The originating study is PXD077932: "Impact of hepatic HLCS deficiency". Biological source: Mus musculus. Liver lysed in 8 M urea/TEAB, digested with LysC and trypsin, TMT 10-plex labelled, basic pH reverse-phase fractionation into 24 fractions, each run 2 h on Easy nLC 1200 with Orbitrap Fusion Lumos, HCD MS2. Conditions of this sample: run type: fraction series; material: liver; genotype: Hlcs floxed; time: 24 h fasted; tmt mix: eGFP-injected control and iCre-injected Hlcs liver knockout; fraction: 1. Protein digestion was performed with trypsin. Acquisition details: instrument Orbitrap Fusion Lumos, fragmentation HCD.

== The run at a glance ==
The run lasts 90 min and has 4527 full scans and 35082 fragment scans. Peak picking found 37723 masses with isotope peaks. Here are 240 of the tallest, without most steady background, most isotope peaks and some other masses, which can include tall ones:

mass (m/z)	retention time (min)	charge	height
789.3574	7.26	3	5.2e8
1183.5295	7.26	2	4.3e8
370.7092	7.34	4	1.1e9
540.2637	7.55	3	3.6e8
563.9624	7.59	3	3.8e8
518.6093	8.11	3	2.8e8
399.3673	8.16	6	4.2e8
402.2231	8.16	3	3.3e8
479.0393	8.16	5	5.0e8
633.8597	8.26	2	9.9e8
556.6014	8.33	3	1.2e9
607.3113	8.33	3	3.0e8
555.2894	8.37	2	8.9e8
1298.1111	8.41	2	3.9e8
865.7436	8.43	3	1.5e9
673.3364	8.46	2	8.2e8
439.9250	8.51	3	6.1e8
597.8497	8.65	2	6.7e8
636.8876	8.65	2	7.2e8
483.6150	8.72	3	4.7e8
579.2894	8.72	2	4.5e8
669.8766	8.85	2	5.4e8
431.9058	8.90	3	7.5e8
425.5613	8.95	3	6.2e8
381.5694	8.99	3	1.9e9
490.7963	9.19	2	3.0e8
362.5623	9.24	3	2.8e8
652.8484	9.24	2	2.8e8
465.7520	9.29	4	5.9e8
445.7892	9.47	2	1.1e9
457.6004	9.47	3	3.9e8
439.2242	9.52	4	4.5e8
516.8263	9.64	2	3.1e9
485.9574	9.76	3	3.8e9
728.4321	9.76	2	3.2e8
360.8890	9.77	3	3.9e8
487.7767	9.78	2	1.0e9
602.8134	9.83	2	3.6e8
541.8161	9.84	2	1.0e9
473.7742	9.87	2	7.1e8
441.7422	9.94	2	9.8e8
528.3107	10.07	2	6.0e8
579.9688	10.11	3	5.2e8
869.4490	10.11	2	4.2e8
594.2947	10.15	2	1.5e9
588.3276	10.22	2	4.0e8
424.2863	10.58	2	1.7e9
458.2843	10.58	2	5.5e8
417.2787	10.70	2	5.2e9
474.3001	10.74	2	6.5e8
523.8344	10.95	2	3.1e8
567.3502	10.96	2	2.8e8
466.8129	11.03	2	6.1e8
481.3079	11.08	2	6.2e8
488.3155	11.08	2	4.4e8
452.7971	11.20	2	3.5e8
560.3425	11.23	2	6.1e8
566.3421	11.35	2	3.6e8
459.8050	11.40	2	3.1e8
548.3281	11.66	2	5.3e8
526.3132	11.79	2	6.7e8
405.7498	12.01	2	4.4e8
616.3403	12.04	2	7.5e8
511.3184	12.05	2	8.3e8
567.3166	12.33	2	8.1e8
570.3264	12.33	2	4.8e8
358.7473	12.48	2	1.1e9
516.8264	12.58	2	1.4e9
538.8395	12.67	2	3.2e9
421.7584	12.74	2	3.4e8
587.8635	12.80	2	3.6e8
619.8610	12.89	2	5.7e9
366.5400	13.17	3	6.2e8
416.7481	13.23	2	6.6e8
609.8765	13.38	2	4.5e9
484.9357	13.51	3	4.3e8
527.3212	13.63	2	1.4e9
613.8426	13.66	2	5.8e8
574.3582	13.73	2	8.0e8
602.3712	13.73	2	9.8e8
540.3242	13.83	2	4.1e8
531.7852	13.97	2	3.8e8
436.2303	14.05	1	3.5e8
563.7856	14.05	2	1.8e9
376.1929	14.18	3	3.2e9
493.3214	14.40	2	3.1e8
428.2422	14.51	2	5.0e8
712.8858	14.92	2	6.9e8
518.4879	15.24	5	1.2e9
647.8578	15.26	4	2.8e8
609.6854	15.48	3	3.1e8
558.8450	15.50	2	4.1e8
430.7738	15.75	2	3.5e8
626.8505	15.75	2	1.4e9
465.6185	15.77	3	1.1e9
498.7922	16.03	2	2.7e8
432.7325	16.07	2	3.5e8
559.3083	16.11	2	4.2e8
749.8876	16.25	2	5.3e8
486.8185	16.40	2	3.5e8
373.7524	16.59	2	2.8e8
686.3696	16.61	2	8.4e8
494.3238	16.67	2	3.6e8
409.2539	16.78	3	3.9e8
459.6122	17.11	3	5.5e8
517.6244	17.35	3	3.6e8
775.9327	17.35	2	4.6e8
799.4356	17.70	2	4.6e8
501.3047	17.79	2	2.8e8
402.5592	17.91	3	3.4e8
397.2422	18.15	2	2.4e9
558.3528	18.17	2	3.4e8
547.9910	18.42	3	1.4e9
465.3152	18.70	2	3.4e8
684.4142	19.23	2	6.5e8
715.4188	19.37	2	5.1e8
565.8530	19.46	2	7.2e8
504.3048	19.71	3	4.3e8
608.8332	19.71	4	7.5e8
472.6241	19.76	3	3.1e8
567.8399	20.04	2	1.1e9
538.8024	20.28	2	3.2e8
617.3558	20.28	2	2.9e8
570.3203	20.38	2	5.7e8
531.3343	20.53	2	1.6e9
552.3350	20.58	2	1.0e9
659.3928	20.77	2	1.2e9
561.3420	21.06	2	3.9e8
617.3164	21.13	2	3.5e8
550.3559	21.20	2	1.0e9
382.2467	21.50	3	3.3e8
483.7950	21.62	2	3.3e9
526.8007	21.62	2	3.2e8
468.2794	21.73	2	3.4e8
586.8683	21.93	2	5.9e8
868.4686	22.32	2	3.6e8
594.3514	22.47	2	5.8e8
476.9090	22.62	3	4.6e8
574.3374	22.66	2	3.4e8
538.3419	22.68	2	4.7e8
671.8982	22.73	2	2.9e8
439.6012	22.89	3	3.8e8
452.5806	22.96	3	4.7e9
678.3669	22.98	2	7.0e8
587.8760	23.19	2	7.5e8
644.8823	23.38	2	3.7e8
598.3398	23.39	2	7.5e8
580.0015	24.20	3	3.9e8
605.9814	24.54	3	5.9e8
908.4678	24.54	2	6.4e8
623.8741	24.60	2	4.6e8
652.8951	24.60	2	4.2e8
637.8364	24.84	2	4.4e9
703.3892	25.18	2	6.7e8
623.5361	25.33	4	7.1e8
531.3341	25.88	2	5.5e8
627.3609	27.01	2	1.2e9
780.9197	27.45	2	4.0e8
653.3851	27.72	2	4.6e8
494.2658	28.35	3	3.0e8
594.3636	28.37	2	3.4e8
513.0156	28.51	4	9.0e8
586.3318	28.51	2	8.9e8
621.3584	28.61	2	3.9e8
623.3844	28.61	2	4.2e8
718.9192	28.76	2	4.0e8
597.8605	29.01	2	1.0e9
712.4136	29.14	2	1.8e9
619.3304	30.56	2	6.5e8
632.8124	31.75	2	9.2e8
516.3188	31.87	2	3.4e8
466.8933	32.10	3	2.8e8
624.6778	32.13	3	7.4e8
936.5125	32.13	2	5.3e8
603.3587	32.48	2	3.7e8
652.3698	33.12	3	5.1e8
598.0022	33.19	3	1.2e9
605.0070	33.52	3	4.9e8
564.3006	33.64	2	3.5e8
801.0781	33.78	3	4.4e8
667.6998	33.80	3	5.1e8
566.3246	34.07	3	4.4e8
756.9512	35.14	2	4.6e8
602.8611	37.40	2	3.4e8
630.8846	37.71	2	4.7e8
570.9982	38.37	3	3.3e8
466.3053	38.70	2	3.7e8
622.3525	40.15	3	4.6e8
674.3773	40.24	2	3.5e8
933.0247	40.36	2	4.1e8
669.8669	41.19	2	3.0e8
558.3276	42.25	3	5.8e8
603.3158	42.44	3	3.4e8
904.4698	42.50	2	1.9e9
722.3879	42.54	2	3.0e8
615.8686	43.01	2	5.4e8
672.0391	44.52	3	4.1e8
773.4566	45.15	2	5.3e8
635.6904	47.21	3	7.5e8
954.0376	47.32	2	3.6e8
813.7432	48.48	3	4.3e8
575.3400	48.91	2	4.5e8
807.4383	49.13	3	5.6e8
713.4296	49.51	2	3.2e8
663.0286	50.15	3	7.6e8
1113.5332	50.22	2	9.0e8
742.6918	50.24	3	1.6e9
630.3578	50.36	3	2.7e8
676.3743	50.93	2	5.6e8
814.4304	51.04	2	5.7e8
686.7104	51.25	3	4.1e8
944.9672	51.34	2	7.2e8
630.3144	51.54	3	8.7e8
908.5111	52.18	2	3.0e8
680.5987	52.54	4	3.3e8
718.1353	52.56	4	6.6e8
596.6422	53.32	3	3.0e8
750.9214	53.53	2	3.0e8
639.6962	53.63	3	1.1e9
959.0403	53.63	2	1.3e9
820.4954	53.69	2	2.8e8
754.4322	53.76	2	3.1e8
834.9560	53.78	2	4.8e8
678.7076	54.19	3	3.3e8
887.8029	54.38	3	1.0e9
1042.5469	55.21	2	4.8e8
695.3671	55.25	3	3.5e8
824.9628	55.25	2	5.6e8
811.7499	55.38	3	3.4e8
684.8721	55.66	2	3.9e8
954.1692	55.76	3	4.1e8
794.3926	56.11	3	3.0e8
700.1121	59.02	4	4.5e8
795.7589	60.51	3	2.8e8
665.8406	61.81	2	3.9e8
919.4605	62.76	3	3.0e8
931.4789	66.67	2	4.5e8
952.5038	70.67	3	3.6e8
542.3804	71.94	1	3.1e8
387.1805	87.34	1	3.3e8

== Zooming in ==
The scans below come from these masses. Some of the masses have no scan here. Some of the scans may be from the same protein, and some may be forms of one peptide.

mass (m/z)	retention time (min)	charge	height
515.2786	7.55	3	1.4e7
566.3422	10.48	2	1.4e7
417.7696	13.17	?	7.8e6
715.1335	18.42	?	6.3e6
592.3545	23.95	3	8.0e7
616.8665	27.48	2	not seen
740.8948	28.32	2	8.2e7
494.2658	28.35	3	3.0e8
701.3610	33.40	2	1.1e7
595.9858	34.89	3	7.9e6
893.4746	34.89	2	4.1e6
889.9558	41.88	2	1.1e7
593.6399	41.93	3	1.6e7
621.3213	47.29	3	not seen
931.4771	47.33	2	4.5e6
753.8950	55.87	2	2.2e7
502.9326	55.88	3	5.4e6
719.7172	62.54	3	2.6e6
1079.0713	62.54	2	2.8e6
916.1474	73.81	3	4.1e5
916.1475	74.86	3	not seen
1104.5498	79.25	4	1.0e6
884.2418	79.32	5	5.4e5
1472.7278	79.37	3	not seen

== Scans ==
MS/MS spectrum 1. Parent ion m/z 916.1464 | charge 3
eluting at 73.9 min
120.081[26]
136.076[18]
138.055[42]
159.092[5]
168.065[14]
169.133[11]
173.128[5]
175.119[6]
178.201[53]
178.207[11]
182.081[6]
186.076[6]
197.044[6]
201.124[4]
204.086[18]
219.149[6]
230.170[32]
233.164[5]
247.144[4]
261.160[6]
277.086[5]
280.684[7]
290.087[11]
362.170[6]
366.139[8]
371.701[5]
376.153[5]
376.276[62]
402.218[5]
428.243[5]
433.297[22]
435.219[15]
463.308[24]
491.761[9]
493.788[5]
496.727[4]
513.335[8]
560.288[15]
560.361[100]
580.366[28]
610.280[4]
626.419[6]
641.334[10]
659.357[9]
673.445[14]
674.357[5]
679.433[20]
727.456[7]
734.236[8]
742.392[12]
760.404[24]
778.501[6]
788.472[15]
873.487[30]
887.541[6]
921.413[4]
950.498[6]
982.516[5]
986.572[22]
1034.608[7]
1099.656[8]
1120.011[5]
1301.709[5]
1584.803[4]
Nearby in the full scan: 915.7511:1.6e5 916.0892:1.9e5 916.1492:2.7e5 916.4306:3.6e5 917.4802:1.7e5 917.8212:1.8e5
Top candidate: (+229.16)-GSADVTIIISDEDFM(+15.99)EVVFGK(+229.16), probability 0.99
From: Peroxisomal multifunctional enzyme type 2 (Hsd17b4, P51660)
Fragment ions: 376.276 = y1 +K(+229.16) | 433.297 = y2 +G | 580.366 = y3 +F | 679.433 = y4 +V | 778.501 = y5 +V | 560.288 = b4 | 659.357 = b5 +V | 760.404 = b6 +T | 873.487 = b7 +I | 986.572 = b8 +I | 1099.656 = b9 +I | 1301.709 = b11 +SD | 742.392 = b6-H2O | 376.153 = int M(+15.99)EV | 120.081 = immonium F | 230.170 = tag ion

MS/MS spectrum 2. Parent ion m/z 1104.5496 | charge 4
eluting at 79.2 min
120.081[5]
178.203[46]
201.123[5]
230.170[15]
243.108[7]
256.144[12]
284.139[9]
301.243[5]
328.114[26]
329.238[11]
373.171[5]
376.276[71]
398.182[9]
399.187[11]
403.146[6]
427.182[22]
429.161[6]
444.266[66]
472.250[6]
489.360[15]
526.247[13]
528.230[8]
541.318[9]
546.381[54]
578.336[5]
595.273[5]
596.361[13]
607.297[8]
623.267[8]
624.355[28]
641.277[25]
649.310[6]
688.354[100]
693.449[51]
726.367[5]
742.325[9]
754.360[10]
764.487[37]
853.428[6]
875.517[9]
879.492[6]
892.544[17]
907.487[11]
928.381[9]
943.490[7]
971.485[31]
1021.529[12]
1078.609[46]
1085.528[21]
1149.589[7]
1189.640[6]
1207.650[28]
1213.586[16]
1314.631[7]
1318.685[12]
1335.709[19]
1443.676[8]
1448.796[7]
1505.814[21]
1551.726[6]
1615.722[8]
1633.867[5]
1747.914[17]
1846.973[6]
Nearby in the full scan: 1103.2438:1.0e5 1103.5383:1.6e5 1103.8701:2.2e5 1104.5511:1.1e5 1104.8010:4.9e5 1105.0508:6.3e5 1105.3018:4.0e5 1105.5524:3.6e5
Top candidate: (+229.16)-VDPM(+15.99)PWNQTEGDVTPDDVVDLVNQGLQEGEQAFGIK(+229.16), probability 0.99
From: Adenosine deaminase (Ada, P03958)
Fragment ions: 376.276 = y1 +K(+229.16) | 489.360 = y2 +I | 546.381 = y3 +G | 693.449 = y4 +F | 764.487 = y5 +A | 892.544 = y6 +Q | 1078.609 = y8 +GE | 1207.650 = y9 +E | 1335.709 = y10 +Q | 1448.796 = y11 +L | 1505.814 = y12 +G | 1633.867 = y13 +Q | 1747.914 = y14 +N | 1846.973 = y15 +V | 329.238 = b1 +(+229.16)-V | 444.266 = b2 +D | 541.318 = b3 +P | 688.354 = b4 +M(+15.99) | 971.485 = b6 +PW | 1085.528 = b7 +N | 1213.586 = b8 +Q | 1314.631 = b9 +T | 1443.676 = b10 +E | 1615.722 = b12 +GD | 875.517 = y6-NH3 | 1189.640 = y9-H2O | 1318.685 = y10-NH3 | 624.355 = b4-CH4SO | 907.487 = b6-CH4SO | 1021.529 = b7-CH4SO | 1149.589 = b8-CH4SO | 1551.726 = b12-CH4SO | 301.243 = a1 | 943.490 = a6 | 201.123 = int VT | 243.108 = int NQ | 256.144 = int PW-CO | 284.139 = int PW | 328.114 = int PDD | 373.171 = int GDVT | 398.182 = int PWN | 403.146 = int TEGD | 427.182 = int PDDV | 429.161 = int TPDD | 526.247 = int PDDVV | 528.230 = int PM(+15.99)PW | 641.277 = int PDDVVD | 120.081 = immonium F | 230.170 = tag ion

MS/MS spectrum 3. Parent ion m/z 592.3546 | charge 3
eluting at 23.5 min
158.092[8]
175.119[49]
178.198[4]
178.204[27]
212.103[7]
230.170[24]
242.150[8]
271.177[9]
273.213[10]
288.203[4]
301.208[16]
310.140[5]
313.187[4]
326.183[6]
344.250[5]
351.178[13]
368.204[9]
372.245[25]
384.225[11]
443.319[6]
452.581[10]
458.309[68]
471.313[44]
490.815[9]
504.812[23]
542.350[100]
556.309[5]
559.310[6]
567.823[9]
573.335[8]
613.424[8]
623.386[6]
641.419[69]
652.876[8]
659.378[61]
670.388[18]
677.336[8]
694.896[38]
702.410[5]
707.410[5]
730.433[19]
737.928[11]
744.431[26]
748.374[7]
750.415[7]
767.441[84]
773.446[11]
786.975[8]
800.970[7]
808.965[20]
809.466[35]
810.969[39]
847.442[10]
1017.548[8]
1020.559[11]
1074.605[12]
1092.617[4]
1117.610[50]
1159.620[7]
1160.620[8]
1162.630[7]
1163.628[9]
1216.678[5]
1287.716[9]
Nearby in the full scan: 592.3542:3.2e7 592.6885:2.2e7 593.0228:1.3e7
Top candidate: (+229.16)-AAVAVPNRPPDAVLR, probability 0.99
From: Peroxisomal multifunctional enzyme type 2 (Hsd17b4, P51660)
Fragment ions: 175.119 = y1 +R | 288.203 = y2 +L | 458.309 = y4 +AV | 573.335 = y5 +D | 670.388 = y6 +P | 767.441 = y7 +P | 384.225 = y7²⁺ | 567.823 = y10²⁺ +PNR | 652.876 = y12²⁺ +AV | 702.410 = y13²⁺ +V | 737.928 = y14²⁺ +A | 301.208 = b1 +(+229.16)-A | 372.245 = b2 +A | 471.313 = b3 +V | 542.350 = b4 +A | 641.419 = b5 +V | 504.812 = b8²⁺ +PNR | 659.378 = b11²⁺ +PPD | 694.896 = b12²⁺ +A | 744.431 = b13²⁺ +V | 800.970 = b14²⁺ +L | 158.092 = y1-NH3 | 271.177 = y2-NH3 | 556.309 = y5-NH3 | 750.415 = y7-NH3 | 1020.559 = y9-NH3 | 1117.610 = y10-NH3 | 559.310 = y10-NH3²⁺ | 1216.678 = y11-NH3 | 1287.716 = y12-NH3 | 273.213 = a1 | 344.250 = a2 | 443.319 = a3 | 613.424 = a5 | 212.103 = int PN | 242.150 = int AVA | 310.140 = int PPD | 368.204 = int PNR | 677.336 = int PNRPPD | 230.170 = tag ion

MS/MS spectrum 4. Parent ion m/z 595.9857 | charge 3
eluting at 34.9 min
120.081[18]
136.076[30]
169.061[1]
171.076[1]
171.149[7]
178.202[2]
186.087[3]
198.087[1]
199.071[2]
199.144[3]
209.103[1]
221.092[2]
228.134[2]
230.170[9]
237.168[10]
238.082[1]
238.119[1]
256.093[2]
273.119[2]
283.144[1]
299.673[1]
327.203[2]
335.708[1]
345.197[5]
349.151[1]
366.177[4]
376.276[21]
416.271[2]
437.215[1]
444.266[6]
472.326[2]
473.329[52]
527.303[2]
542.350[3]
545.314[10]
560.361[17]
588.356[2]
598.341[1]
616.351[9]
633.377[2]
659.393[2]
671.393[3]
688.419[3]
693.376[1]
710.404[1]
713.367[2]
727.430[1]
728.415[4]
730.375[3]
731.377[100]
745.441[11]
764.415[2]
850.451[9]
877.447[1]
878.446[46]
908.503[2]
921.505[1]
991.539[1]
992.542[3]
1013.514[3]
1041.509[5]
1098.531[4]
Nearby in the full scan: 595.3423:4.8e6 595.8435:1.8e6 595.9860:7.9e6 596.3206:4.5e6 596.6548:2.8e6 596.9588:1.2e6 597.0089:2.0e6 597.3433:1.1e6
Top candidate: (+229.16)-DVTADFYGQSPK(+229.16), probability 0.99
From: Dipeptidyl peptidase 2 (Dpp7, Q9ET22)
Fragment ions: 376.276 = y1 +K(+229.16) | 473.329 = y2 +P | 237.168 = y2²⁺ | 560.361 = y3 +S | 688.419 = y4 +Q | 745.441 = y5 +G | 908.503 = y6 +Y | 345.197 = b1 +(+229.16)-D | 444.266 = b2 +V | 545.314 = b3 +T | 616.351 = b4 +A | 731.377 = b5 +D | 878.446 = b6 +F | 1041.509 = b7 +Y | 1098.531 = b8 +G | 542.350 = y3-H2O | 671.393 = y4-NH3 | 335.708 = y4-H2O²⁺ | 727.430 = y5-H2O | 728.415 = y5-NH3 | 527.303 = b3-H2O | 598.341 = b4-H2O | 713.367 = b5-H2O | 416.271 = a2 | 588.356 = a4 | 850.451 = a6 | 1013.514 = a7 | 186.087 = int GQ | 221.092 = int YG | 273.119 = int GQS | 349.151 = int YGQ | 120.081 = immonium F | 136.076 = immonium Y | 230.170 = tag ion

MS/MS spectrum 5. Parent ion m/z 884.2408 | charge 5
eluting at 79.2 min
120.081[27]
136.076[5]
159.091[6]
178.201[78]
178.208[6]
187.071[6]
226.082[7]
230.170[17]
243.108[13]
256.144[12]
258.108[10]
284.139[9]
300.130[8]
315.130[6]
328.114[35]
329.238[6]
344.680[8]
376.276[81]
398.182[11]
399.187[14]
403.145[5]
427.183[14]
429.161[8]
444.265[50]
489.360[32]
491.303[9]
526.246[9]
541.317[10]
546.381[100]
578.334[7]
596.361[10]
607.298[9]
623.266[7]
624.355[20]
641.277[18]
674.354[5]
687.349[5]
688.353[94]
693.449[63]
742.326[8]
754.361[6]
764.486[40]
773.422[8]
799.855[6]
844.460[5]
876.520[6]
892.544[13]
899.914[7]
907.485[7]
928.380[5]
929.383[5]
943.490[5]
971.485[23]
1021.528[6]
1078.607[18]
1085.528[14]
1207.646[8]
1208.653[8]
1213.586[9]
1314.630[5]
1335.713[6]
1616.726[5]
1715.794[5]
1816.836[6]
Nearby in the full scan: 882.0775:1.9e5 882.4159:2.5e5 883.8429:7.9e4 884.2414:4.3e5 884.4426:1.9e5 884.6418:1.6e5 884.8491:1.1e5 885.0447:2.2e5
Top candidate: (+229.16)-VDPM(+15.99)PWNQTEGDVTPDDVVDLVNQGLQEGEQAFGIK(+229.16) via the M+2 peak, probability 0.65; or (+229.16)-VDPM(+15.99)PWNQTEGDVTPDDVVDLVN(+0.98)QGLQEGEQAFGIK(+229.16) via the M+1 peak, probability 0.20
From: Adenosine deaminase (Ada, P03958)
Fragment ions (best match): 376.276 = y1 +K(+229.16) | 489.360 = y2 +I | 546.381 = y3 +G | 693.449 = y4 +F | 764.486 = y5 +A | 892.544 = y6 +Q | 1078.607 = y8 +GE | 1207.646 = y9 +E | 1335.713 = y10 +Q | 329.238 = b1 +(+229.16)-V | 444.265 = b2 +D | 541.317 = b3 +P | 688.353 = b4 +M(+15.99) | 971.485 = b6 +PW | 1085.528 = b7 +N | 1213.586 = b8 +Q | 1314.630 = b9 +T | 624.355 = b4-CH4SO | 907.485 = b6-CH4SO | 1021.528 = b7-CH4SO | 943.490 = a6 | 187.071 = int EG | 243.108 = int NQ | 256.144 = int PW-CO | 258.108 = int QE | 284.139 = int PW | 300.130 = int NQG | 315.130 = int QEG | 328.114 = int PDD | 398.182 = int PWN | 403.145 = int TEGD | 427.183 = int PDDV | 429.161 = int TPDD | 641.277 = int PDDVVD | 120.081 = immonium F | 159.091 = immonium W | 230.170 = tag ion | 1208.653 = y9 isotope

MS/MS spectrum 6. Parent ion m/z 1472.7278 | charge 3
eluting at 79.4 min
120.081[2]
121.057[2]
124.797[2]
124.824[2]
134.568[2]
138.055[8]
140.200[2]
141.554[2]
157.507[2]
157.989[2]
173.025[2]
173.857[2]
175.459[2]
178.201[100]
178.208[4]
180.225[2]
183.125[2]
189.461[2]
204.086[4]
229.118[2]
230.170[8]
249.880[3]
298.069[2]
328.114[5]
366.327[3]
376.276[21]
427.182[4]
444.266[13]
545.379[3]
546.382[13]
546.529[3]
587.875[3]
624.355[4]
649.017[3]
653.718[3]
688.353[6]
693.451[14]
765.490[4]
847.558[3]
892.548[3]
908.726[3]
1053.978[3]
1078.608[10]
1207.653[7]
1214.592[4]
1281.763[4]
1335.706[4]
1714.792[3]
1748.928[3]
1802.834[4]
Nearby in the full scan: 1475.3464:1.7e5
Top candidate: (+229.16)-VDPM(+15.99)PWNQTEGDVTPDDVVDLVN(+0.98)QGLQEGEQAFGIK(+229.16), probability 0.45; or (+229.16)-VDPM(+15.99)PWNQTEGDVTPDDVVDLVNQGLQEGEQAFGIK(+229.16) via the M+1 peak, probability 0.20; or (+229.16)-VDPM(+15.99)PWNQTEGDVTPDDVVDLVNQ(+0.98)GLQEGEQAFGIK(+229.16), probability 0.10; or (+229.16)-VDPM(+15.99)PWN(+0.98)QTEGDVTPDDVVDLVNQGLQEGEQAFGIK(+229.16), probability 0.05
From: Adenosine deaminase (Ada, P03958)
Fragment ions (best match): 376.276 = y1 +K(+229.16) | 546.382 = y3 +GI | 693.451 = y4 +F | 892.548 = y6 +QA | 1078.608 = y8 +GE | 1207.653 = y9 +E | 1335.706 = y10 +Q | 444.266 = b2 +(+229.16)-VD | 688.353 = b4 +PM(+15.99) | 1714.792 = b13 | 624.355 = b4-CH4SO | 328.114 = int PDD | 427.182 = int PDDV | 120.081 = immonium F | 230.170 = tag ion

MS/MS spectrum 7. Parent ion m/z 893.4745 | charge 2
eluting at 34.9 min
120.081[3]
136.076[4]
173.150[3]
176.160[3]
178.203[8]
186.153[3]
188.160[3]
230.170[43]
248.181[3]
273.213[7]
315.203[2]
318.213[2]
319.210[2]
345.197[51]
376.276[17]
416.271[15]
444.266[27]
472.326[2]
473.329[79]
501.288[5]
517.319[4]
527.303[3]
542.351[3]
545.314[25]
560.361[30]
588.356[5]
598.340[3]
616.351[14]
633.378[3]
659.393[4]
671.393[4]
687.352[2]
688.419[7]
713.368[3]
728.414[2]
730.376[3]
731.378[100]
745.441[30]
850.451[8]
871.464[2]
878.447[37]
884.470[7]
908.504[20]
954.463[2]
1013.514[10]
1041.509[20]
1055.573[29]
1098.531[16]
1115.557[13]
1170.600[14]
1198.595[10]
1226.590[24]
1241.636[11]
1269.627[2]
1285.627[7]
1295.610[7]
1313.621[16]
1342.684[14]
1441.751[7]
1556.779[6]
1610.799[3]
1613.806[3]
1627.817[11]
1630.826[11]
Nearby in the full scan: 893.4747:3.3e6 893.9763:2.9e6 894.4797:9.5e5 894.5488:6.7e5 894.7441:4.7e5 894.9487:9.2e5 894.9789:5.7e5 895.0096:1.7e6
The same neutral mass as scan 4, in a different charge state and at about the same time. Recurring here: scan 4's b7, b8, y1, y2, y3, y4, y5 and y6.
Top candidate: (+229.16)-DVTADFYGQSPK(+229.16), probability 0.99
From: Dipeptidyl peptidase 2 (Dpp7, Q9ET22)
Fragment ions: 376.276 = y1 +K(+229.16) | 473.329 = y2 +P | 560.361 = y3 +S | 688.419 = y4 +Q | 745.441 = y5 +G | 908.504 = y6 +Y | 1055.573 = y7 +F | 1170.600 = y8 +D | 1241.636 = y9 +A | 1342.684 = y10 +T | 1441.751 = y11 +V | 345.197 = b1 +(+229.16)-D | 444.266 = b2 +V | 545.314 = b3 +T | 616.351 = b4 +A | 731.378 = b5 +D | 878.447 = b6 +F | 1041.509 = b7 +Y | 1098.531 = b8 +G | 1226.590 = b9 +Q | 1313.621 = b10 +S | 542.351 = y3-H2O | 671.393 = y4-NH3 | 728.414 = y5-NH3 | 527.303 = b3-H2O | 598.340 = b4-H2O | 713.368 = b5-H2O | 1295.610 = b10-H2O | 416.271 = a2 | 517.319 = a3 | 588.356 = a4 | 850.451 = a6 | 1013.514 = a7 | 1198.595 = a9 | 1285.627 = a10 | 884.470 = p-H2O²⁺ | 120.081 = immonium F | 136.076 = immonium Y | 230.170 = tag ion

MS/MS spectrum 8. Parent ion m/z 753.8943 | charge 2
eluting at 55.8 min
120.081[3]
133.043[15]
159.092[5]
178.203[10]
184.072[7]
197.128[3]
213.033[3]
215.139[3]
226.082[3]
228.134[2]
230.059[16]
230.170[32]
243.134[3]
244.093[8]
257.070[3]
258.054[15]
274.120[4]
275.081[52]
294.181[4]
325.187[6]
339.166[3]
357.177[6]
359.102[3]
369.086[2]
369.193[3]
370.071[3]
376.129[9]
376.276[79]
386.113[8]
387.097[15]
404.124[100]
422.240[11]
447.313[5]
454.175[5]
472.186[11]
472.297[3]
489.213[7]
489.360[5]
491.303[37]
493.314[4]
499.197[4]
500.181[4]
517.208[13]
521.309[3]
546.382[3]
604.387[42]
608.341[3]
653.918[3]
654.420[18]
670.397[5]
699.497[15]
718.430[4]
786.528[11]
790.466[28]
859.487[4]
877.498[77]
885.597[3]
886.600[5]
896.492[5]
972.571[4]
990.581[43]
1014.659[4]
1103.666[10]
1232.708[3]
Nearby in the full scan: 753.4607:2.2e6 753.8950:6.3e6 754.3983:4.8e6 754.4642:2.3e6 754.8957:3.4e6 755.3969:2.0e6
Top candidate: C(+57.02)NEIISWLDK(+229.16), probability 0.99
From: Heat shock cognate 71 kDa protein (Hspa8, P63017)
Fragment ions: 376.276 = y1 +K(+229.16) | 491.303 = y2 +D | 604.387 = y3 +L | 790.466 = y4 +W | 877.498 = y5 +S | 990.581 = y6 +I | 1103.666 = y7 +I | 1232.708 = y8 +E | 275.081 = b2 +C(+57.02)N | 404.124 = b3 +E | 517.208 = b4 +I | 859.487 = y5-H2O | 972.571 = y6-H2O | 608.341 = y8-NH3²⁺ | 257.070 = b2-H2O | 258.054 = b2-NH3 | 386.113 = b3-H2O | 387.097 = b3-NH3 | 499.197 = b4-H2O | 500.181 = b4-NH3 | 133.043 = a1 | 376.129 = a3 | 489.213 = a4 | 215.139 = int EI-CO | 226.082 = int NE-H2O | 243.134 = int EI | 244.093 = int NE | 274.120 = int SW | 339.166 = int NEI-H2O | 357.177 = int NEI | 159.092 = immonium W | 230.170 = tag ion

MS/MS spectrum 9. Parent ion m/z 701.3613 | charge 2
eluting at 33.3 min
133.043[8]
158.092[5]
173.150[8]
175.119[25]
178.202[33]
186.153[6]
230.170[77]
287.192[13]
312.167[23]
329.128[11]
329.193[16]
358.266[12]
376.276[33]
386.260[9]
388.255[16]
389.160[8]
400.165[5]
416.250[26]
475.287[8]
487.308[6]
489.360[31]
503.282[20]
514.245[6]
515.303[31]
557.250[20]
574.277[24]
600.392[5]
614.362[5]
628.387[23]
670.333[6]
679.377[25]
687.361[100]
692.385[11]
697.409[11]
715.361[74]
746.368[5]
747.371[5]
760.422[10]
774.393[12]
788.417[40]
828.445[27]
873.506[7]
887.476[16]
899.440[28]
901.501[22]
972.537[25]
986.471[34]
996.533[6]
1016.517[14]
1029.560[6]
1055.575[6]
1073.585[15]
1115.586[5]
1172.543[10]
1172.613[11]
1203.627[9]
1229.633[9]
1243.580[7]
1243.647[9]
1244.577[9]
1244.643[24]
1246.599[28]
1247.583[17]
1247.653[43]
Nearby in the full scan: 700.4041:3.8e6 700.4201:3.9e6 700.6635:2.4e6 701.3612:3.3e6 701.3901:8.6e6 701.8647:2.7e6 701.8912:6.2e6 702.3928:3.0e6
Top candidate: (+229.16)-WSPDIPAC(+57.02)AR, probability 0.99
From: Beta-2-glycoprotein 1 (Apoh, Q01339)
Fragment ions: 175.119 = y1 +R | 574.277 = y5 | 687.361 = y6 +I | 899.440 = y8 +PD | 986.471 = y9 +S | 416.250 = b1 +(+229.16)-W | 503.282 = b2 +S | 715.361 = b4 +PD | 828.445 = b5 +I | 996.533 = b7 +PA | 158.092 = y1-NH3 | 389.160 = y3-NH3 | 557.250 = y5-NH3 | 670.333 = y6-NH3 | 388.255 = a1 | 475.287 = a2 | 329.128 = int PAC(+57.02) | 400.165 = int PAC(+57.02)A | 133.043 = immonium C(cam) | 230.170 = tag ion
Probably mixed in: (+229.16)-GVEIC(+57.02)IATPGR (2+, m/z 701.39): 329.193 = y3 | 386.260 = b2 | 515.303 = b3 | 614.362 = y6 | 628.387 = b4 | 774.393 = y7 | 788.417 = b5 | 887.476 = y8 | 901.501 = b6 | 972.537 = b7 | 1016.517 = y9 | 1073.585 = b8 | 1115.586 = y10

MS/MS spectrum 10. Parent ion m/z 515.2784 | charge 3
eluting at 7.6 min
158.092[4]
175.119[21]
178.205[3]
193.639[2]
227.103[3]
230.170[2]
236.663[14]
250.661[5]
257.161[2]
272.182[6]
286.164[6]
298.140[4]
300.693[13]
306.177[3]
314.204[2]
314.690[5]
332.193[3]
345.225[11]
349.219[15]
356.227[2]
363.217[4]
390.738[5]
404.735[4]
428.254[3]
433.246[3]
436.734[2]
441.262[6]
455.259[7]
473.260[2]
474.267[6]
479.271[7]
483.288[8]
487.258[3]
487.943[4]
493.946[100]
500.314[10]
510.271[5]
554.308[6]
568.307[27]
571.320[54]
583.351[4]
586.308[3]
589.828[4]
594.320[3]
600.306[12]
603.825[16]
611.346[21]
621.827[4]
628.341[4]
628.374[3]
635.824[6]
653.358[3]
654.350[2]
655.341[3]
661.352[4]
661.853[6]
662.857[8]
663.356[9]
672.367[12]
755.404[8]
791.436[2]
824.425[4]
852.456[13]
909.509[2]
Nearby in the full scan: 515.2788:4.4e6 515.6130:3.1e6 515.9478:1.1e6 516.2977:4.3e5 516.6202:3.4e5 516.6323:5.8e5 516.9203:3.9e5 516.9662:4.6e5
Top candidate: (+229.16)-RNQPM(+15.99)TPEAVR, probability 0.99
From: Peroxisomal multifunctional enzyme type 2 (Hsd17b4, P51660)
Fragment ions: 175.119 = y1 +R | 345.225 = y3 +AV | 474.267 = y4 +E | 571.320 = y5 +P | 286.164 = y5²⁺ | 672.367 = y6 +T | 193.639 = b1²⁺ +(+229.16)-R | 500.314 = b2 +N | 250.661 = b2²⁺ | 628.374 = b3 +Q | 314.690 = b3²⁺ | 363.217 = b4²⁺ +P | 436.734 = b5²⁺ +M(+15.99) | 487.258 = b6²⁺ +T | 600.306 = b8²⁺ +PE | 635.824 = b9²⁺ +A | 158.092 = y1-NH3 | 257.161 = y2-NH3 | 655.341 = y6-NH3 | 755.404 = y7-CH4SO | 852.456 = y8-CH4SO | 483.288 = b2-NH3 | 611.346 = b3-NH3 | 306.177 = b3-NH3²⁺ | 909.509 = b6-CH4SO | 493.946 = p-CH4SO³⁺ | 298.140 = int PEA | 230.170 = tag ion

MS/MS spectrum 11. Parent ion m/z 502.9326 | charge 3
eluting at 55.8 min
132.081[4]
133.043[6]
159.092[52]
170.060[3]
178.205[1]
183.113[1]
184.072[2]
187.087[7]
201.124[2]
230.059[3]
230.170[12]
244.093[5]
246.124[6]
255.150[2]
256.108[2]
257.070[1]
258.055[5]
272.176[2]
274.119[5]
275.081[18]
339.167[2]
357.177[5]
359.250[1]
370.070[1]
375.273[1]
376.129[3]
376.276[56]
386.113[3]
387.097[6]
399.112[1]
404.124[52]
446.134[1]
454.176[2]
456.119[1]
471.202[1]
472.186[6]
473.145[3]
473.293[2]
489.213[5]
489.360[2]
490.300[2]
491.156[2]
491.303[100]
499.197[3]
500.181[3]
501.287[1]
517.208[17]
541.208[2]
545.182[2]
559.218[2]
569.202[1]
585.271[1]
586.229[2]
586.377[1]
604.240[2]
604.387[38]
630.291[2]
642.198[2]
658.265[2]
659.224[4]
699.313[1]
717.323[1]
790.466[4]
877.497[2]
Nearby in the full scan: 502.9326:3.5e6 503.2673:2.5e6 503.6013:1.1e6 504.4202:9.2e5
Same neutral mass as scan 8, in a different charge state and at about the same time. Recurring here: scan 8's b2, b3, b4, y1, y2, y3, y4 and y5.
Top candidate: C(+57.02)NEIISWLDK(+229.16), probability 0.99
From: Heat shock cognate 71 kDa protein (Hspa8, P63017)
Fragment ions: 376.276 = y1 +K(+229.16) | 491.303 = y2 +D | 604.387 = y3 +L | 790.466 = y4 +W | 877.497 = y5 +S | 275.081 = b2 +C(+57.02)N | 404.124 = b3 +E | 517.208 = b4 +I | 630.291 = b5 +I | 717.323 = b6 +S | 359.250 = y1-NH3 | 473.293 = y2-H2O | 586.377 = y3-H2O | 257.070 = b2-H2O | 258.055 = b2-NH3 | 386.113 = b3-H2O | 387.097 = b3-NH3 | 499.197 = b4-H2O | 500.181 = b4-NH3 | 699.313 = b6-H2O | 133.043 = a1 | 376.129 = a3 | 489.213 = a4 | 183.113 = int IS-H2O | 201.124 = int IS | 244.093 = int NE | 246.124 = int SW-CO | 256.108 = int SW-H2O | 274.119 = int SW | 339.167 = int NEI-H2O | 357.177 = int NEI | 159.092 = immonium W | 230.170 = tag ion

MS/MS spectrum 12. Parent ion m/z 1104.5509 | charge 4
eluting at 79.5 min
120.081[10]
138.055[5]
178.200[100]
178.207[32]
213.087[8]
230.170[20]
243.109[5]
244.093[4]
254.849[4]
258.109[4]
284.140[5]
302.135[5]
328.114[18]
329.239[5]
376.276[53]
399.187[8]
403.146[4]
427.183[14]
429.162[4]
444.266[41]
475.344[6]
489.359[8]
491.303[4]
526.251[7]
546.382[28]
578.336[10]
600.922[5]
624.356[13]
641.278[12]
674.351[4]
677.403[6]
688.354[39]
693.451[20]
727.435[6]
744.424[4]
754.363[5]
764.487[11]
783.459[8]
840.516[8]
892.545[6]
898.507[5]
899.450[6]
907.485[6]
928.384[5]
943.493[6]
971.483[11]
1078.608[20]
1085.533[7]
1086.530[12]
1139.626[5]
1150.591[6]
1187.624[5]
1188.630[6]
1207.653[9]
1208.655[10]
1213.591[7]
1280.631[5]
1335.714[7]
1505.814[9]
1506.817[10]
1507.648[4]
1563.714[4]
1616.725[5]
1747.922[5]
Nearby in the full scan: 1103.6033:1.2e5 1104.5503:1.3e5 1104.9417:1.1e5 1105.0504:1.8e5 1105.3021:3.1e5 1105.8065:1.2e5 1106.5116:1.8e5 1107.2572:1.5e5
Same precursor as scan 2 and at about the same time. Recurring here: that scan's y4, y5, y6, y8, y9, y10, y12 and y14.
Top candidate: (+229.16)-VDPM(+15.99)PWNQTEGDVTPDDVVDLVNQGLQEGEQAFGIK(+229.16), probability 0.90
From: Adenosine deaminase (Ada, P03958)
Fragment ions: 376.276 = y1 +K(+229.16) | 489.359 = y2 +I | 546.382 = y3 +G | 693.451 = y4 +F | 764.487 = y5 +A | 892.545 = y6 +Q | 1078.608 = y8 +GE | 1207.653 = y9 +E | 1335.714 = y10 +Q | 1505.814 = y12 +GL | 1747.922 = y14 +NQ | 329.239 = b1 +(+229.16)-V | 444.266 = b2 +D | 688.354 = b4 +PM(+15.99) | 971.483 = b6 +PW | 1085.533 = b7 +N | 1213.591 = b8 +Q | 624.356 = b4-CH4SO | 907.485 = b6-CH4SO | 943.493 = a6 | 213.087 = int DP | 243.109 = int NQ | 258.109 = int QE | 284.140 = int PW | 328.114 = int PDD | 403.146 = int TEGD | 427.183 = int PDDV | 429.162 = int TPDD | 526.251 = int PDDVV | 641.278 = int PDDVVD | 120.081 = immonium F | 230.170 = tag ion | 1208.655 = y9 isotope | 1506.817 = y12 isotope

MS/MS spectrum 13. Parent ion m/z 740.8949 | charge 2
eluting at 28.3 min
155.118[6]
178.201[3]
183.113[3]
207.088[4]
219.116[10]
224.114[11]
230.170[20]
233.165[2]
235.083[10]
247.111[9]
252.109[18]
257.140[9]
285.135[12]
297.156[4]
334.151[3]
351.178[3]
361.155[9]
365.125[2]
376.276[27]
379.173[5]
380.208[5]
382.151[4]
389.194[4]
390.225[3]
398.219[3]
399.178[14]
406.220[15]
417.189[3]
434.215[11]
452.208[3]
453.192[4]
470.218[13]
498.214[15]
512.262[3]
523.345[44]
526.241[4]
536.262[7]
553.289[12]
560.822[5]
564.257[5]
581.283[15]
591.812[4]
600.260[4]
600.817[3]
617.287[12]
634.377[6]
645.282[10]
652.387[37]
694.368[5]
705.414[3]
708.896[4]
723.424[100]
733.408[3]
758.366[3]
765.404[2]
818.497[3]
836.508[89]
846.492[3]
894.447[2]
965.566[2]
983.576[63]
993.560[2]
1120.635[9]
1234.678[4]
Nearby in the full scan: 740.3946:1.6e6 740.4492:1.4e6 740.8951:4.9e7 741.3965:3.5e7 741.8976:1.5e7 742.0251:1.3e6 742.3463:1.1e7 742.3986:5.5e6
Top candidate: M(+15.99)VNHFIAEFK(+229.16), probability 0.99
From: Heat shock cognate 71 kDa protein (Hspa8, P63017)
Fragment ions: 376.276 = y1 +K(+229.16) | 523.345 = y2 +F | 652.387 = y3 +E | 723.424 = y4 +A | 836.508 = y5 +I | 983.576 = y6 +F | 1120.635 = y7 +H | 560.822 = y7²⁺ | 1234.678 = y8 +N | 247.111 = b2 +M(+15.99)V | 361.155 = b3 +N | 498.214 = b4 +H | 645.282 = b5 +F | 758.366 = b6 +I | 634.377 = y3-H2O | 705.414 = y4-H2O | 818.497 = y5-H2O | 965.566 = y6-H2O | 183.113 = b2-CH4SO | 297.156 = b3-CH4SO | 434.215 = b4-CH4SO | 581.283 = b5-CH4SO | 694.368 = b6-CH4SO | 765.404 = b7-CH4SO | 894.447 = b8-CH4SO | 219.116 = a2 | 470.218 = a4 | 617.287 = a5 | 708.896 = p-CH4SO²⁺ | 224.114 = int NH-CO | 252.109 = int NH | 257.140 = int HF-CO | 285.135 = int HF | 351.178 = int VNH | 398.219 = int HFI | 399.178 = int NHF | 512.262 = int NHFI | 230.170 = tag ion

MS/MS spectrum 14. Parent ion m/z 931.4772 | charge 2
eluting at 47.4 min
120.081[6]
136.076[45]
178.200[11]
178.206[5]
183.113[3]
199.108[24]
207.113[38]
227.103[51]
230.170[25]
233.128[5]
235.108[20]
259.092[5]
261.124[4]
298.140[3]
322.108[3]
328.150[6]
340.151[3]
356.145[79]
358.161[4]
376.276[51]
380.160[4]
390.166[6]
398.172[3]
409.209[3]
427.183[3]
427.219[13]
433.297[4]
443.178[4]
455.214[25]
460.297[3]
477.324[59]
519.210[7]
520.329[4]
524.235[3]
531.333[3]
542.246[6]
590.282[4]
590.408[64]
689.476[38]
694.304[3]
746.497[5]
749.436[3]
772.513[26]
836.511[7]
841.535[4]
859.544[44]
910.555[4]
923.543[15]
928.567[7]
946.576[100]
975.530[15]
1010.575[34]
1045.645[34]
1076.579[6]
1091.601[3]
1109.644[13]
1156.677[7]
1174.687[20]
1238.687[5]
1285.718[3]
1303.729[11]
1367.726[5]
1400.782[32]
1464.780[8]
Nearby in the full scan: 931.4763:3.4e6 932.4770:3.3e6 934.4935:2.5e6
Top candidate: SFYPEEVSSM(+15.99)VLTK(+229.16), probability 0.99
From: Heat shock cognate 71 kDa protein (Hspa8, P63017)
Fragment ions: 376.276 = y1 +K(+229.16) | 477.324 = y2 +T | 590.408 = y3 +L | 689.476 = y4 +V | 836.511 = y5 +M(+15.99) | 923.543 = y6 +S | 1010.575 = y7 +S | 1109.644 = y8 +V | 1238.687 = y9 +E | 1367.726 = y10 +E | 1464.780 = y11 +P | 235.108 = b2 +SF | 398.172 = b3 +Y | 460.297 = y2-NH3 | 772.513 = y5-CH4SO | 859.544 = y6-CH4SO | 946.576 = y7-CH4SO | 1045.645 = y8-CH4SO | 1174.687 = y9-CH4SO | 1303.729 = y10-CH4SO | 1400.782 = y11-CH4SO | 380.160 = b3-H2O | 207.113 = a2 | 322.108 = int SSM(+15.99) | 340.151 = int EEV-H2O | 356.145 = int PEE | 358.161 = int EEV | 390.166 = int YPE | 455.214 = int PEEV | 519.210 = int YPEE | 542.246 = int PEEVS | 120.081 = immonium F | 136.076 = immonium Y | 230.170 = tag ion

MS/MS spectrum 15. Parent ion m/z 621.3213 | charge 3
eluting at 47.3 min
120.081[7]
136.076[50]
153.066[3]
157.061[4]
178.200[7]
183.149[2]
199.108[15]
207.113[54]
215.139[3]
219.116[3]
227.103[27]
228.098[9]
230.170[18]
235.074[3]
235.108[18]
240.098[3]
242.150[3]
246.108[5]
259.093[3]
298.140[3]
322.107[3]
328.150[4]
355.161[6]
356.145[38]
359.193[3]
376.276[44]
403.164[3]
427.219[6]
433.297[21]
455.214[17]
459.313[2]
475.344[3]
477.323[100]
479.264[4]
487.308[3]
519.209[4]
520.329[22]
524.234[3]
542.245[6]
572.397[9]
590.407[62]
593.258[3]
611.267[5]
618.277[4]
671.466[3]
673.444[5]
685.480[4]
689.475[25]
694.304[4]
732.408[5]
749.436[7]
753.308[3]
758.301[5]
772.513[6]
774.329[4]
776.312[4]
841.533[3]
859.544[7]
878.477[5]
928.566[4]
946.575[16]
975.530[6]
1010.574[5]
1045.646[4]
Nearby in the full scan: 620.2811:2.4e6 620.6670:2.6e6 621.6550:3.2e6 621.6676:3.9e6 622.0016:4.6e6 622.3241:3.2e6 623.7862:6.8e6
The same neutral mass as scan 14, at another charge and at about the same time. Shared peaks include that scan's b2, y1, y2, y3, y4 and y7.
Top candidate: SFYPEEVSSM(+15.99)VLTK(+229.16), probability 0.99
From: Heat shock cognate 71 kDa protein (Hspa8, P63017)
Fragment ions: 376.276 = y1 +K(+229.16) | 477.323 = y2 +T | 590.407 = y3 +L | 689.475 = y4 +V | 1010.574 = y7 +SSM(+15.99) | 235.108 = b2 +SF | 753.308 = b6 | 459.313 = y2-H2O | 572.397 = y3-H2O | 671.466 = y4-H2O | 772.513 = y5-CH4SO | 859.544 = y6-CH4SO | 946.575 = y7-CH4SO | 1045.646 = y8-CH4SO | 207.113 = a2 | 199.108 = int PE-CO | 215.139 = int LT | 227.103 = int PE | 235.074 = int SM(+15.99) | 259.093 = int EE | 322.107 = int SSM(+15.99) | 356.145 = int PEE | 455.214 = int PEEV | 519.209 = int YPEE | 542.245 = int PEEVS | 120.081 = immonium F | 136.076 = immonium Y | 230.170 = tag ion

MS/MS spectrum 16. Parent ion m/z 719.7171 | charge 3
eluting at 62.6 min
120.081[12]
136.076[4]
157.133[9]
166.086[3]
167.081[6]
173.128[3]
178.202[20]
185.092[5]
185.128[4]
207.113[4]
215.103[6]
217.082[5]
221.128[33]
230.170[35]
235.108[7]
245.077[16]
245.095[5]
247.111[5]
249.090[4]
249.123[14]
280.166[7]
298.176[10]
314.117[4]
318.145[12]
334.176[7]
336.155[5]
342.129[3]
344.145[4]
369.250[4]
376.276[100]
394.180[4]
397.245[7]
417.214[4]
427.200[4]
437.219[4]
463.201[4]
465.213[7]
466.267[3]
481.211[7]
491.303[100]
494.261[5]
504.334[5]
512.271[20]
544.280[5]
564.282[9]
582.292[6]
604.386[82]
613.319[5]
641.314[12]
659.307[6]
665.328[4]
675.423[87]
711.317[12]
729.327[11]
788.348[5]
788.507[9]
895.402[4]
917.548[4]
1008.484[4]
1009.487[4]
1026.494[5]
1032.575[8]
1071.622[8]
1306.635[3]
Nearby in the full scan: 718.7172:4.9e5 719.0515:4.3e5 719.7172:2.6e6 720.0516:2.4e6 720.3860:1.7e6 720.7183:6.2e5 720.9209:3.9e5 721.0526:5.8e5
Top candidate: TFSFVM(+15.99)PSLVDEIALDK(+229.16), probability 0.99
From: Solute carrier family 37 (glucose-6-phosphate transporter), member 4 (Slc37a4, A0A1L1SUI3)
Fragment ions: 376.276 = y1 +K(+229.16) | 491.303 = y2 +D | 604.386 = y3 +L | 675.423 = y4 +A | 788.507 = y5 +I | 917.548 = y6 +E | 1032.575 = y7 +D | 249.123 = b2 +TF | 336.155 = b3 +S | 582.292 = b5 +FV | 729.327 = b6 +M(+15.99) | 1026.494 = b9 +PSL | 318.145 = b3-H2O | 465.213 = b4-H2O | 564.282 = b5-H2O | 665.328 = b6-CH4SO | 711.317 = b6-H2O | 895.402 = b8-H2O | 1008.484 = b9-H2O | 221.128 = a2 | 157.133 = int IA-CO | 167.081 = int PS-H2O | 185.092 = int PS | 185.128 = int IA | 207.113 = int FS-CO | 215.103 = int VD | 217.082 = int DE-CO | 235.108 = int FS | 245.077 = int DE | 245.095 = int M(+15.99)P | 247.111 = int VM(+15.99) | 280.166 = int PSL-H2O | 298.176 = int PSL | 334.176 = int SFV | 344.145 = int VDE | 394.180 = int FVM(+15.99) | 397.245 = int PSLV | 481.211 = int SFVM(+15.99) | 512.271 = int PSLVD | 641.314 = int PSLVDE | 120.081 = immonium F | 230.170 = tag ion | 1009.487 = b9-H2O isotope

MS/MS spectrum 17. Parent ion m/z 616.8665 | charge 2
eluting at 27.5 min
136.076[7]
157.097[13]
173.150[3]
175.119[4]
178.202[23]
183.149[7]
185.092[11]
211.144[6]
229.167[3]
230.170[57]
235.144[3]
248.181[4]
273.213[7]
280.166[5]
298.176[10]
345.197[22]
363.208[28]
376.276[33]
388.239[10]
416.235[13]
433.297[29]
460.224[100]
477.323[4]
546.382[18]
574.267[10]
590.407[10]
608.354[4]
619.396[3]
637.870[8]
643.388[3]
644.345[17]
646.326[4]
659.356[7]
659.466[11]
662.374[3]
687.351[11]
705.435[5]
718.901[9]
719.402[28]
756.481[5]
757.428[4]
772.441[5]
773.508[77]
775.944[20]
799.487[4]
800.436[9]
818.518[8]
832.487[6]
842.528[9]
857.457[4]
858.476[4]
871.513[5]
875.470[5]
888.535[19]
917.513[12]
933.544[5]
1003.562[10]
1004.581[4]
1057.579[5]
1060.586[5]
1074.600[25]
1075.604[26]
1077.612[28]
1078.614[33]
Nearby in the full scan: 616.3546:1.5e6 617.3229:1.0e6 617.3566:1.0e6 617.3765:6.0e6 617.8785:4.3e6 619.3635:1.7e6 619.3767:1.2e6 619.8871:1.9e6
Top candidate: (+229.16)-DN(+0.98)NLLGK(+229.16), probability 0.99
From: Heat shock cognate 71 kDa protein (Hspa8, P63017) (or a close relative)
Fragment ions: 376.276 = y1 +K(+229.16) | 433.297 = y2 +G | 546.382 = y3 +L | 659.466 = y4 +L | 773.508 = y5 +N | 888.535 = y6 +N(+0.98) | 345.197 = b1 +(+229.16)-D | 460.224 = b2 +N(+0.98) | 574.267 = b3 +N | 687.351 = b4 +L | 800.436 = b5 +L | 857.457 = b6 +G | 756.481 = y5-NH3 | 871.513 = y6-NH3 | 659.356 = a4 | 772.441 = a5 | 608.354 = p-NH3²⁺ | 230.170 = tag ion

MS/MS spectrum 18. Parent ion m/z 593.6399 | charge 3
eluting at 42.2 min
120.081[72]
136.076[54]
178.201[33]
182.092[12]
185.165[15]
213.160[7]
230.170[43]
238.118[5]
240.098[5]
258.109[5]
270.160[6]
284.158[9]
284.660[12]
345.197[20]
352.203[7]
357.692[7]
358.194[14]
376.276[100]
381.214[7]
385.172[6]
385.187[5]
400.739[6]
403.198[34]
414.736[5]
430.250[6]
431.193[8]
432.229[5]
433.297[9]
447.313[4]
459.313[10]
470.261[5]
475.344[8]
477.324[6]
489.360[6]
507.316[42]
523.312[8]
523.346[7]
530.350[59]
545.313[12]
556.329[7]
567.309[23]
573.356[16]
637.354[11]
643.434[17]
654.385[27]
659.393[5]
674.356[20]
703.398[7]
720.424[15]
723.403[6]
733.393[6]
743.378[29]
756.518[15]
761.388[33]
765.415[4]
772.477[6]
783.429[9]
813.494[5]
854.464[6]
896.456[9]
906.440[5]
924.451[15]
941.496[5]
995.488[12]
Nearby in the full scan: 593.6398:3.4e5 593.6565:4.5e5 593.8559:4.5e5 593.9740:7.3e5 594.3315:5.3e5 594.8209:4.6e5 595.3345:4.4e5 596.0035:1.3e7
Top candidate: (+229.16)-N(+0.98)SLESYAFNM(+15.99)K(+229.16), probability 0.99
From: Heat shock cognate 71 kDa protein (Hspa8, P63017)
Fragment ions: 376.276 = y1 +K(+229.16) | 523.312 = y2 +M(+15.99) | 637.354 = y3 +N | 345.197 = b1 +(+229.16)-N(+0.98) | 432.229 = b2 +S | 545.313 = b3 +L | 674.356 = b4 +E | 761.388 = b5 +S | 924.451 = b6 +Y | 995.488 = b7 +A | 459.313 = y2-CH4SO | 573.356 = y3-CH4SO | 720.424 = y4-CH4SO | 743.378 = b5-H2O | 906.440 = b6-H2O | 733.393 = a5 | 896.456 = a6 | 120.081 = immonium F | 136.076 = immonium Y | 230.170 = tag ion

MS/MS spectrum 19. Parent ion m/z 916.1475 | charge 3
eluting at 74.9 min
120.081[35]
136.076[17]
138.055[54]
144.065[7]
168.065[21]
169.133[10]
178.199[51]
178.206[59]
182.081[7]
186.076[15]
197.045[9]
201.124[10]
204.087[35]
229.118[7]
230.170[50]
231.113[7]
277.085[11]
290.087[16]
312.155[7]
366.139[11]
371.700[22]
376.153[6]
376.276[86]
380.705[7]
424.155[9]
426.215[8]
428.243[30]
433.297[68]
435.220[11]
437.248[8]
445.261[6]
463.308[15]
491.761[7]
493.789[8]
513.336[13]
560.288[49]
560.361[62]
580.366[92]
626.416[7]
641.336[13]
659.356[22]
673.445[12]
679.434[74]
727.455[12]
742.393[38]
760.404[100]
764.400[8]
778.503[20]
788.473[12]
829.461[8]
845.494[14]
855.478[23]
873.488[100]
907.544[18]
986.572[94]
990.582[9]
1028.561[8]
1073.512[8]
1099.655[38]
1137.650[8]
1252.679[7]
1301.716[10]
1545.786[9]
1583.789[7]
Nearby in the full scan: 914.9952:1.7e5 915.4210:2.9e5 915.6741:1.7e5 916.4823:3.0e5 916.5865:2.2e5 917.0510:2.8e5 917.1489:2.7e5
Same precursor as scan 1. The peaks in common include that scan's b8, b9, b11, y1, y2, y3, y4 and y5.
Top candidate: (+229.16)-GSADVTIIISDEDFM(+15.99)EVVFGK(+229.16), probability 0.99
From: Peroxisomal multifunctional enzyme type 2 (Hsd17b4, P51660)
Fragment ions: 376.276 = y1 +K(+229.16) | 433.297 = y2 +G | 580.366 = y3 +F | 679.434 = y4 +V | 778.503 = y5 +V | 907.544 = y6 +E | 445.261 = b3 +(+229.16)-GSA | 560.288 = b4 +D | 659.356 = b5 +V | 760.404 = b6 +T | 873.488 = b7 +I | 986.572 = b8 +I | 1099.655 = b9 +I | 1301.716 = b11 +SD | 1545.786 = b13 +ED | 990.582 = y7-CH4SO | 1137.650 = y8-CH4SO | 1252.679 = y9-CH4SO | 1583.789 = y12-CH4SO | 742.393 = b6-H2O | 855.478 = b7-H2O | 845.494 = a7 | 201.124 = int VT | 229.118 = int EV | 277.085 = int M(+15.99)E | 376.153 = int M(+15.99)EV | 424.155 = int FM(+15.99)E | 120.081 = immonium F | 230.170 = tag ion

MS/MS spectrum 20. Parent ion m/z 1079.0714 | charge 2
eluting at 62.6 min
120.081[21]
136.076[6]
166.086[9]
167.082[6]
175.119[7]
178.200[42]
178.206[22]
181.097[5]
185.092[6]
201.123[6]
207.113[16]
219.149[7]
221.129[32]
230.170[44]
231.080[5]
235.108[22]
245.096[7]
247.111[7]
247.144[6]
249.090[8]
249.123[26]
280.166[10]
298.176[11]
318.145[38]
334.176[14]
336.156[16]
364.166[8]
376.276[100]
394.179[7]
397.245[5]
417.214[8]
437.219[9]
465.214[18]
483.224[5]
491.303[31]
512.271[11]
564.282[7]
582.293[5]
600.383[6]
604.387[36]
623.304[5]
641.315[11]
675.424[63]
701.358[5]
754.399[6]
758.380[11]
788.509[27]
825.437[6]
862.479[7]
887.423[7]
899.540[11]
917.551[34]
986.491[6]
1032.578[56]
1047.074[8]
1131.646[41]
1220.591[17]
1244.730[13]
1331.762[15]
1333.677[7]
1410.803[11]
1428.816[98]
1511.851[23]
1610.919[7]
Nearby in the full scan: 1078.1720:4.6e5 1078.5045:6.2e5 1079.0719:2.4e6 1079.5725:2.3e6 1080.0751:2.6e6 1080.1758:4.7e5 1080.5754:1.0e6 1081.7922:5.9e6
The same neutral mass as scan 16, at another charge and at about the same time. Shared peaks include scan 16's b5, y1, y2, y3, y4, y5, y6 and y7.
Top candidate: TFSFVM(+15.99)PSLVDEIALDK(+229.16), probability 0.99
From: Solute carrier family 37 (glucose-6-phosphate transporter), member 4 (Slc37a4, A0A1L1SUI3)
Fragment ions: 376.276 = y1 +K(+229.16) | 491.303 = y2 +D | 604.387 = y3 +L | 675.424 = y4 +A | 788.509 = y5 +I | 917.551 = y6 +E | 1032.578 = y7 +D | 1131.646 = y8 +V | 1244.730 = y9 +L | 1331.762 = y10 +S | 1428.816 = y11 +P | 249.123 = b2 +TF | 336.156 = b3 +S | 483.224 = b4 +F | 582.293 = b5 +V | 899.540 = y6-H2O | 1410.803 = y11-H2O | 1511.851 = y12-CH4SO | 1610.919 = y13-CH4SO | 318.145 = b3-H2O | 465.214 = b4-H2O | 564.282 = b5-H2O | 221.129 = a2 | 1047.074 = p-CH4SO²⁺ | 167.082 = int PS-H2O | 185.092 = int PS | 201.123 = int SL | 207.113 = int FS-CO | 219.149 = int FV-CO | 235.108 = int FS | 245.096 = int M(+15.99)P | 247.111 = int VM(+15.99) | 247.144 = int FV | 280.166 = int PSL-H2O | 298.176 = int PSL | 334.176 = int SFV | 394.179 = int FVM(+15.99) | 397.245 = int PSLV | 512.271 = int PSLVD | 641.315 = int PSLVDE | 120.081 = immonium F | 230.170 = tag ion

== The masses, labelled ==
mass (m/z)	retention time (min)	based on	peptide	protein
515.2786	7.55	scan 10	(+229.16)-RNQPM(+15.99)TPEAVR	Hsd17b4
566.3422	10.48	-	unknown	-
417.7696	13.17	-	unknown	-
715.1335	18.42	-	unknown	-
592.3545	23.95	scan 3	(+229.16)-AAVAVPNRPPDAVLR	Hsd17b4
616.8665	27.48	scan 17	(+229.16)-DN(+0.98)NLLGK(+229.16)	Hspa8 (or a close relative)
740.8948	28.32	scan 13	M(+15.99)VNHFIAEFK(+229.16)	Hspa8
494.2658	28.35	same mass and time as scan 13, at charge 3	M(+15.99)VNHFIAEFK(+229.16)	Hspa8
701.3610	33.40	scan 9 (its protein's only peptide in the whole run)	(+229.16)-WSPDIPAC(+57.02)AR	Apoh (rests on one peptide)
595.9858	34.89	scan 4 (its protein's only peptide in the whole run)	(+229.16)-DVTADFYGQSPK(+229.16)	Dpp7 (rests on one peptide)
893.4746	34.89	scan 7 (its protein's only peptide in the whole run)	(+229.16)-DVTADFYGQSPK(+229.16)	Dpp7 (rests on one peptide)
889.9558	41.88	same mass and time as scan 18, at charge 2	(+229.16)-N(+0.98)SLESYAFNM(+15.99)K(+229.16)	Hspa8
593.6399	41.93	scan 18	(+229.16)-N(+0.98)SLESYAFNM(+15.99)K(+229.16)	Hspa8
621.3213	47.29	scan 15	SFYPEEVSSM(+15.99)VLTK(+229.16)	Hspa8
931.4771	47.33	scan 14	SFYPEEVSSM(+15.99)VLTK(+229.16)	Hspa8
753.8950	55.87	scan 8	C(+57.02)NEIISWLDK(+229.16)	Hspa8
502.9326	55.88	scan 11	C(+57.02)NEIISWLDK(+229.16)	Hspa8
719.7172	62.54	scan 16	TFSFVM(+15.99)PSLVDEIALDK(+229.16)	Slc37a4
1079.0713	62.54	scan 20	TFSFVM(+15.99)PSLVDEIALDK(+229.16)	Slc37a4
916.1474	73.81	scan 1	(+229.16)-GSADVTIIISDEDFM(+15.99)EVVFGK(+229.16)	Hsd17b4
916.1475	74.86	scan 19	(+229.16)-GSADVTIIISDEDFM(+15.99)EVVFGK(+229.16)	Hsd17b4
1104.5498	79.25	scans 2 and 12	(+229.16)-VDPM(+15.99)PWNQTEGDVTPDDVVDLVNQGLQEGEQAFGIK(+229.16)	Ada
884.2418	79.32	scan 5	(+229.16)-VDPM(+15.99)PWNQTEGDVTPDDVVDLVNQGLQEGEQAFGIK(+229.16) via the M+2 peak (uncertain)	Ada
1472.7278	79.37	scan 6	(+229.16)-VDPM(+15.99)PWNQTEGDVTPDDVVDLVN(+0.98)QGLQEGEQAFGIK(+229.16) (uncertain)	Ada

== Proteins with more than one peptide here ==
- Scans 1, 3, 10 and 19: 3 peptides of Peroxisomal multifunctional enzyme type 2 (Hsd17b4, P51660). These scans cover residues 260-270, 479-493 and 681-701 of its 735 residues.
- Scans 8, 11, 13, 14, 15, 17 and 18: 5 peptides of Heat shock cognate 71 kDa protein (Hspa8, P63017). These scans cover residues 113-126, 237-246, 452-458, 540-550 and 574-583 of its 646 residues. 1 of the peptides could also come from a close relative.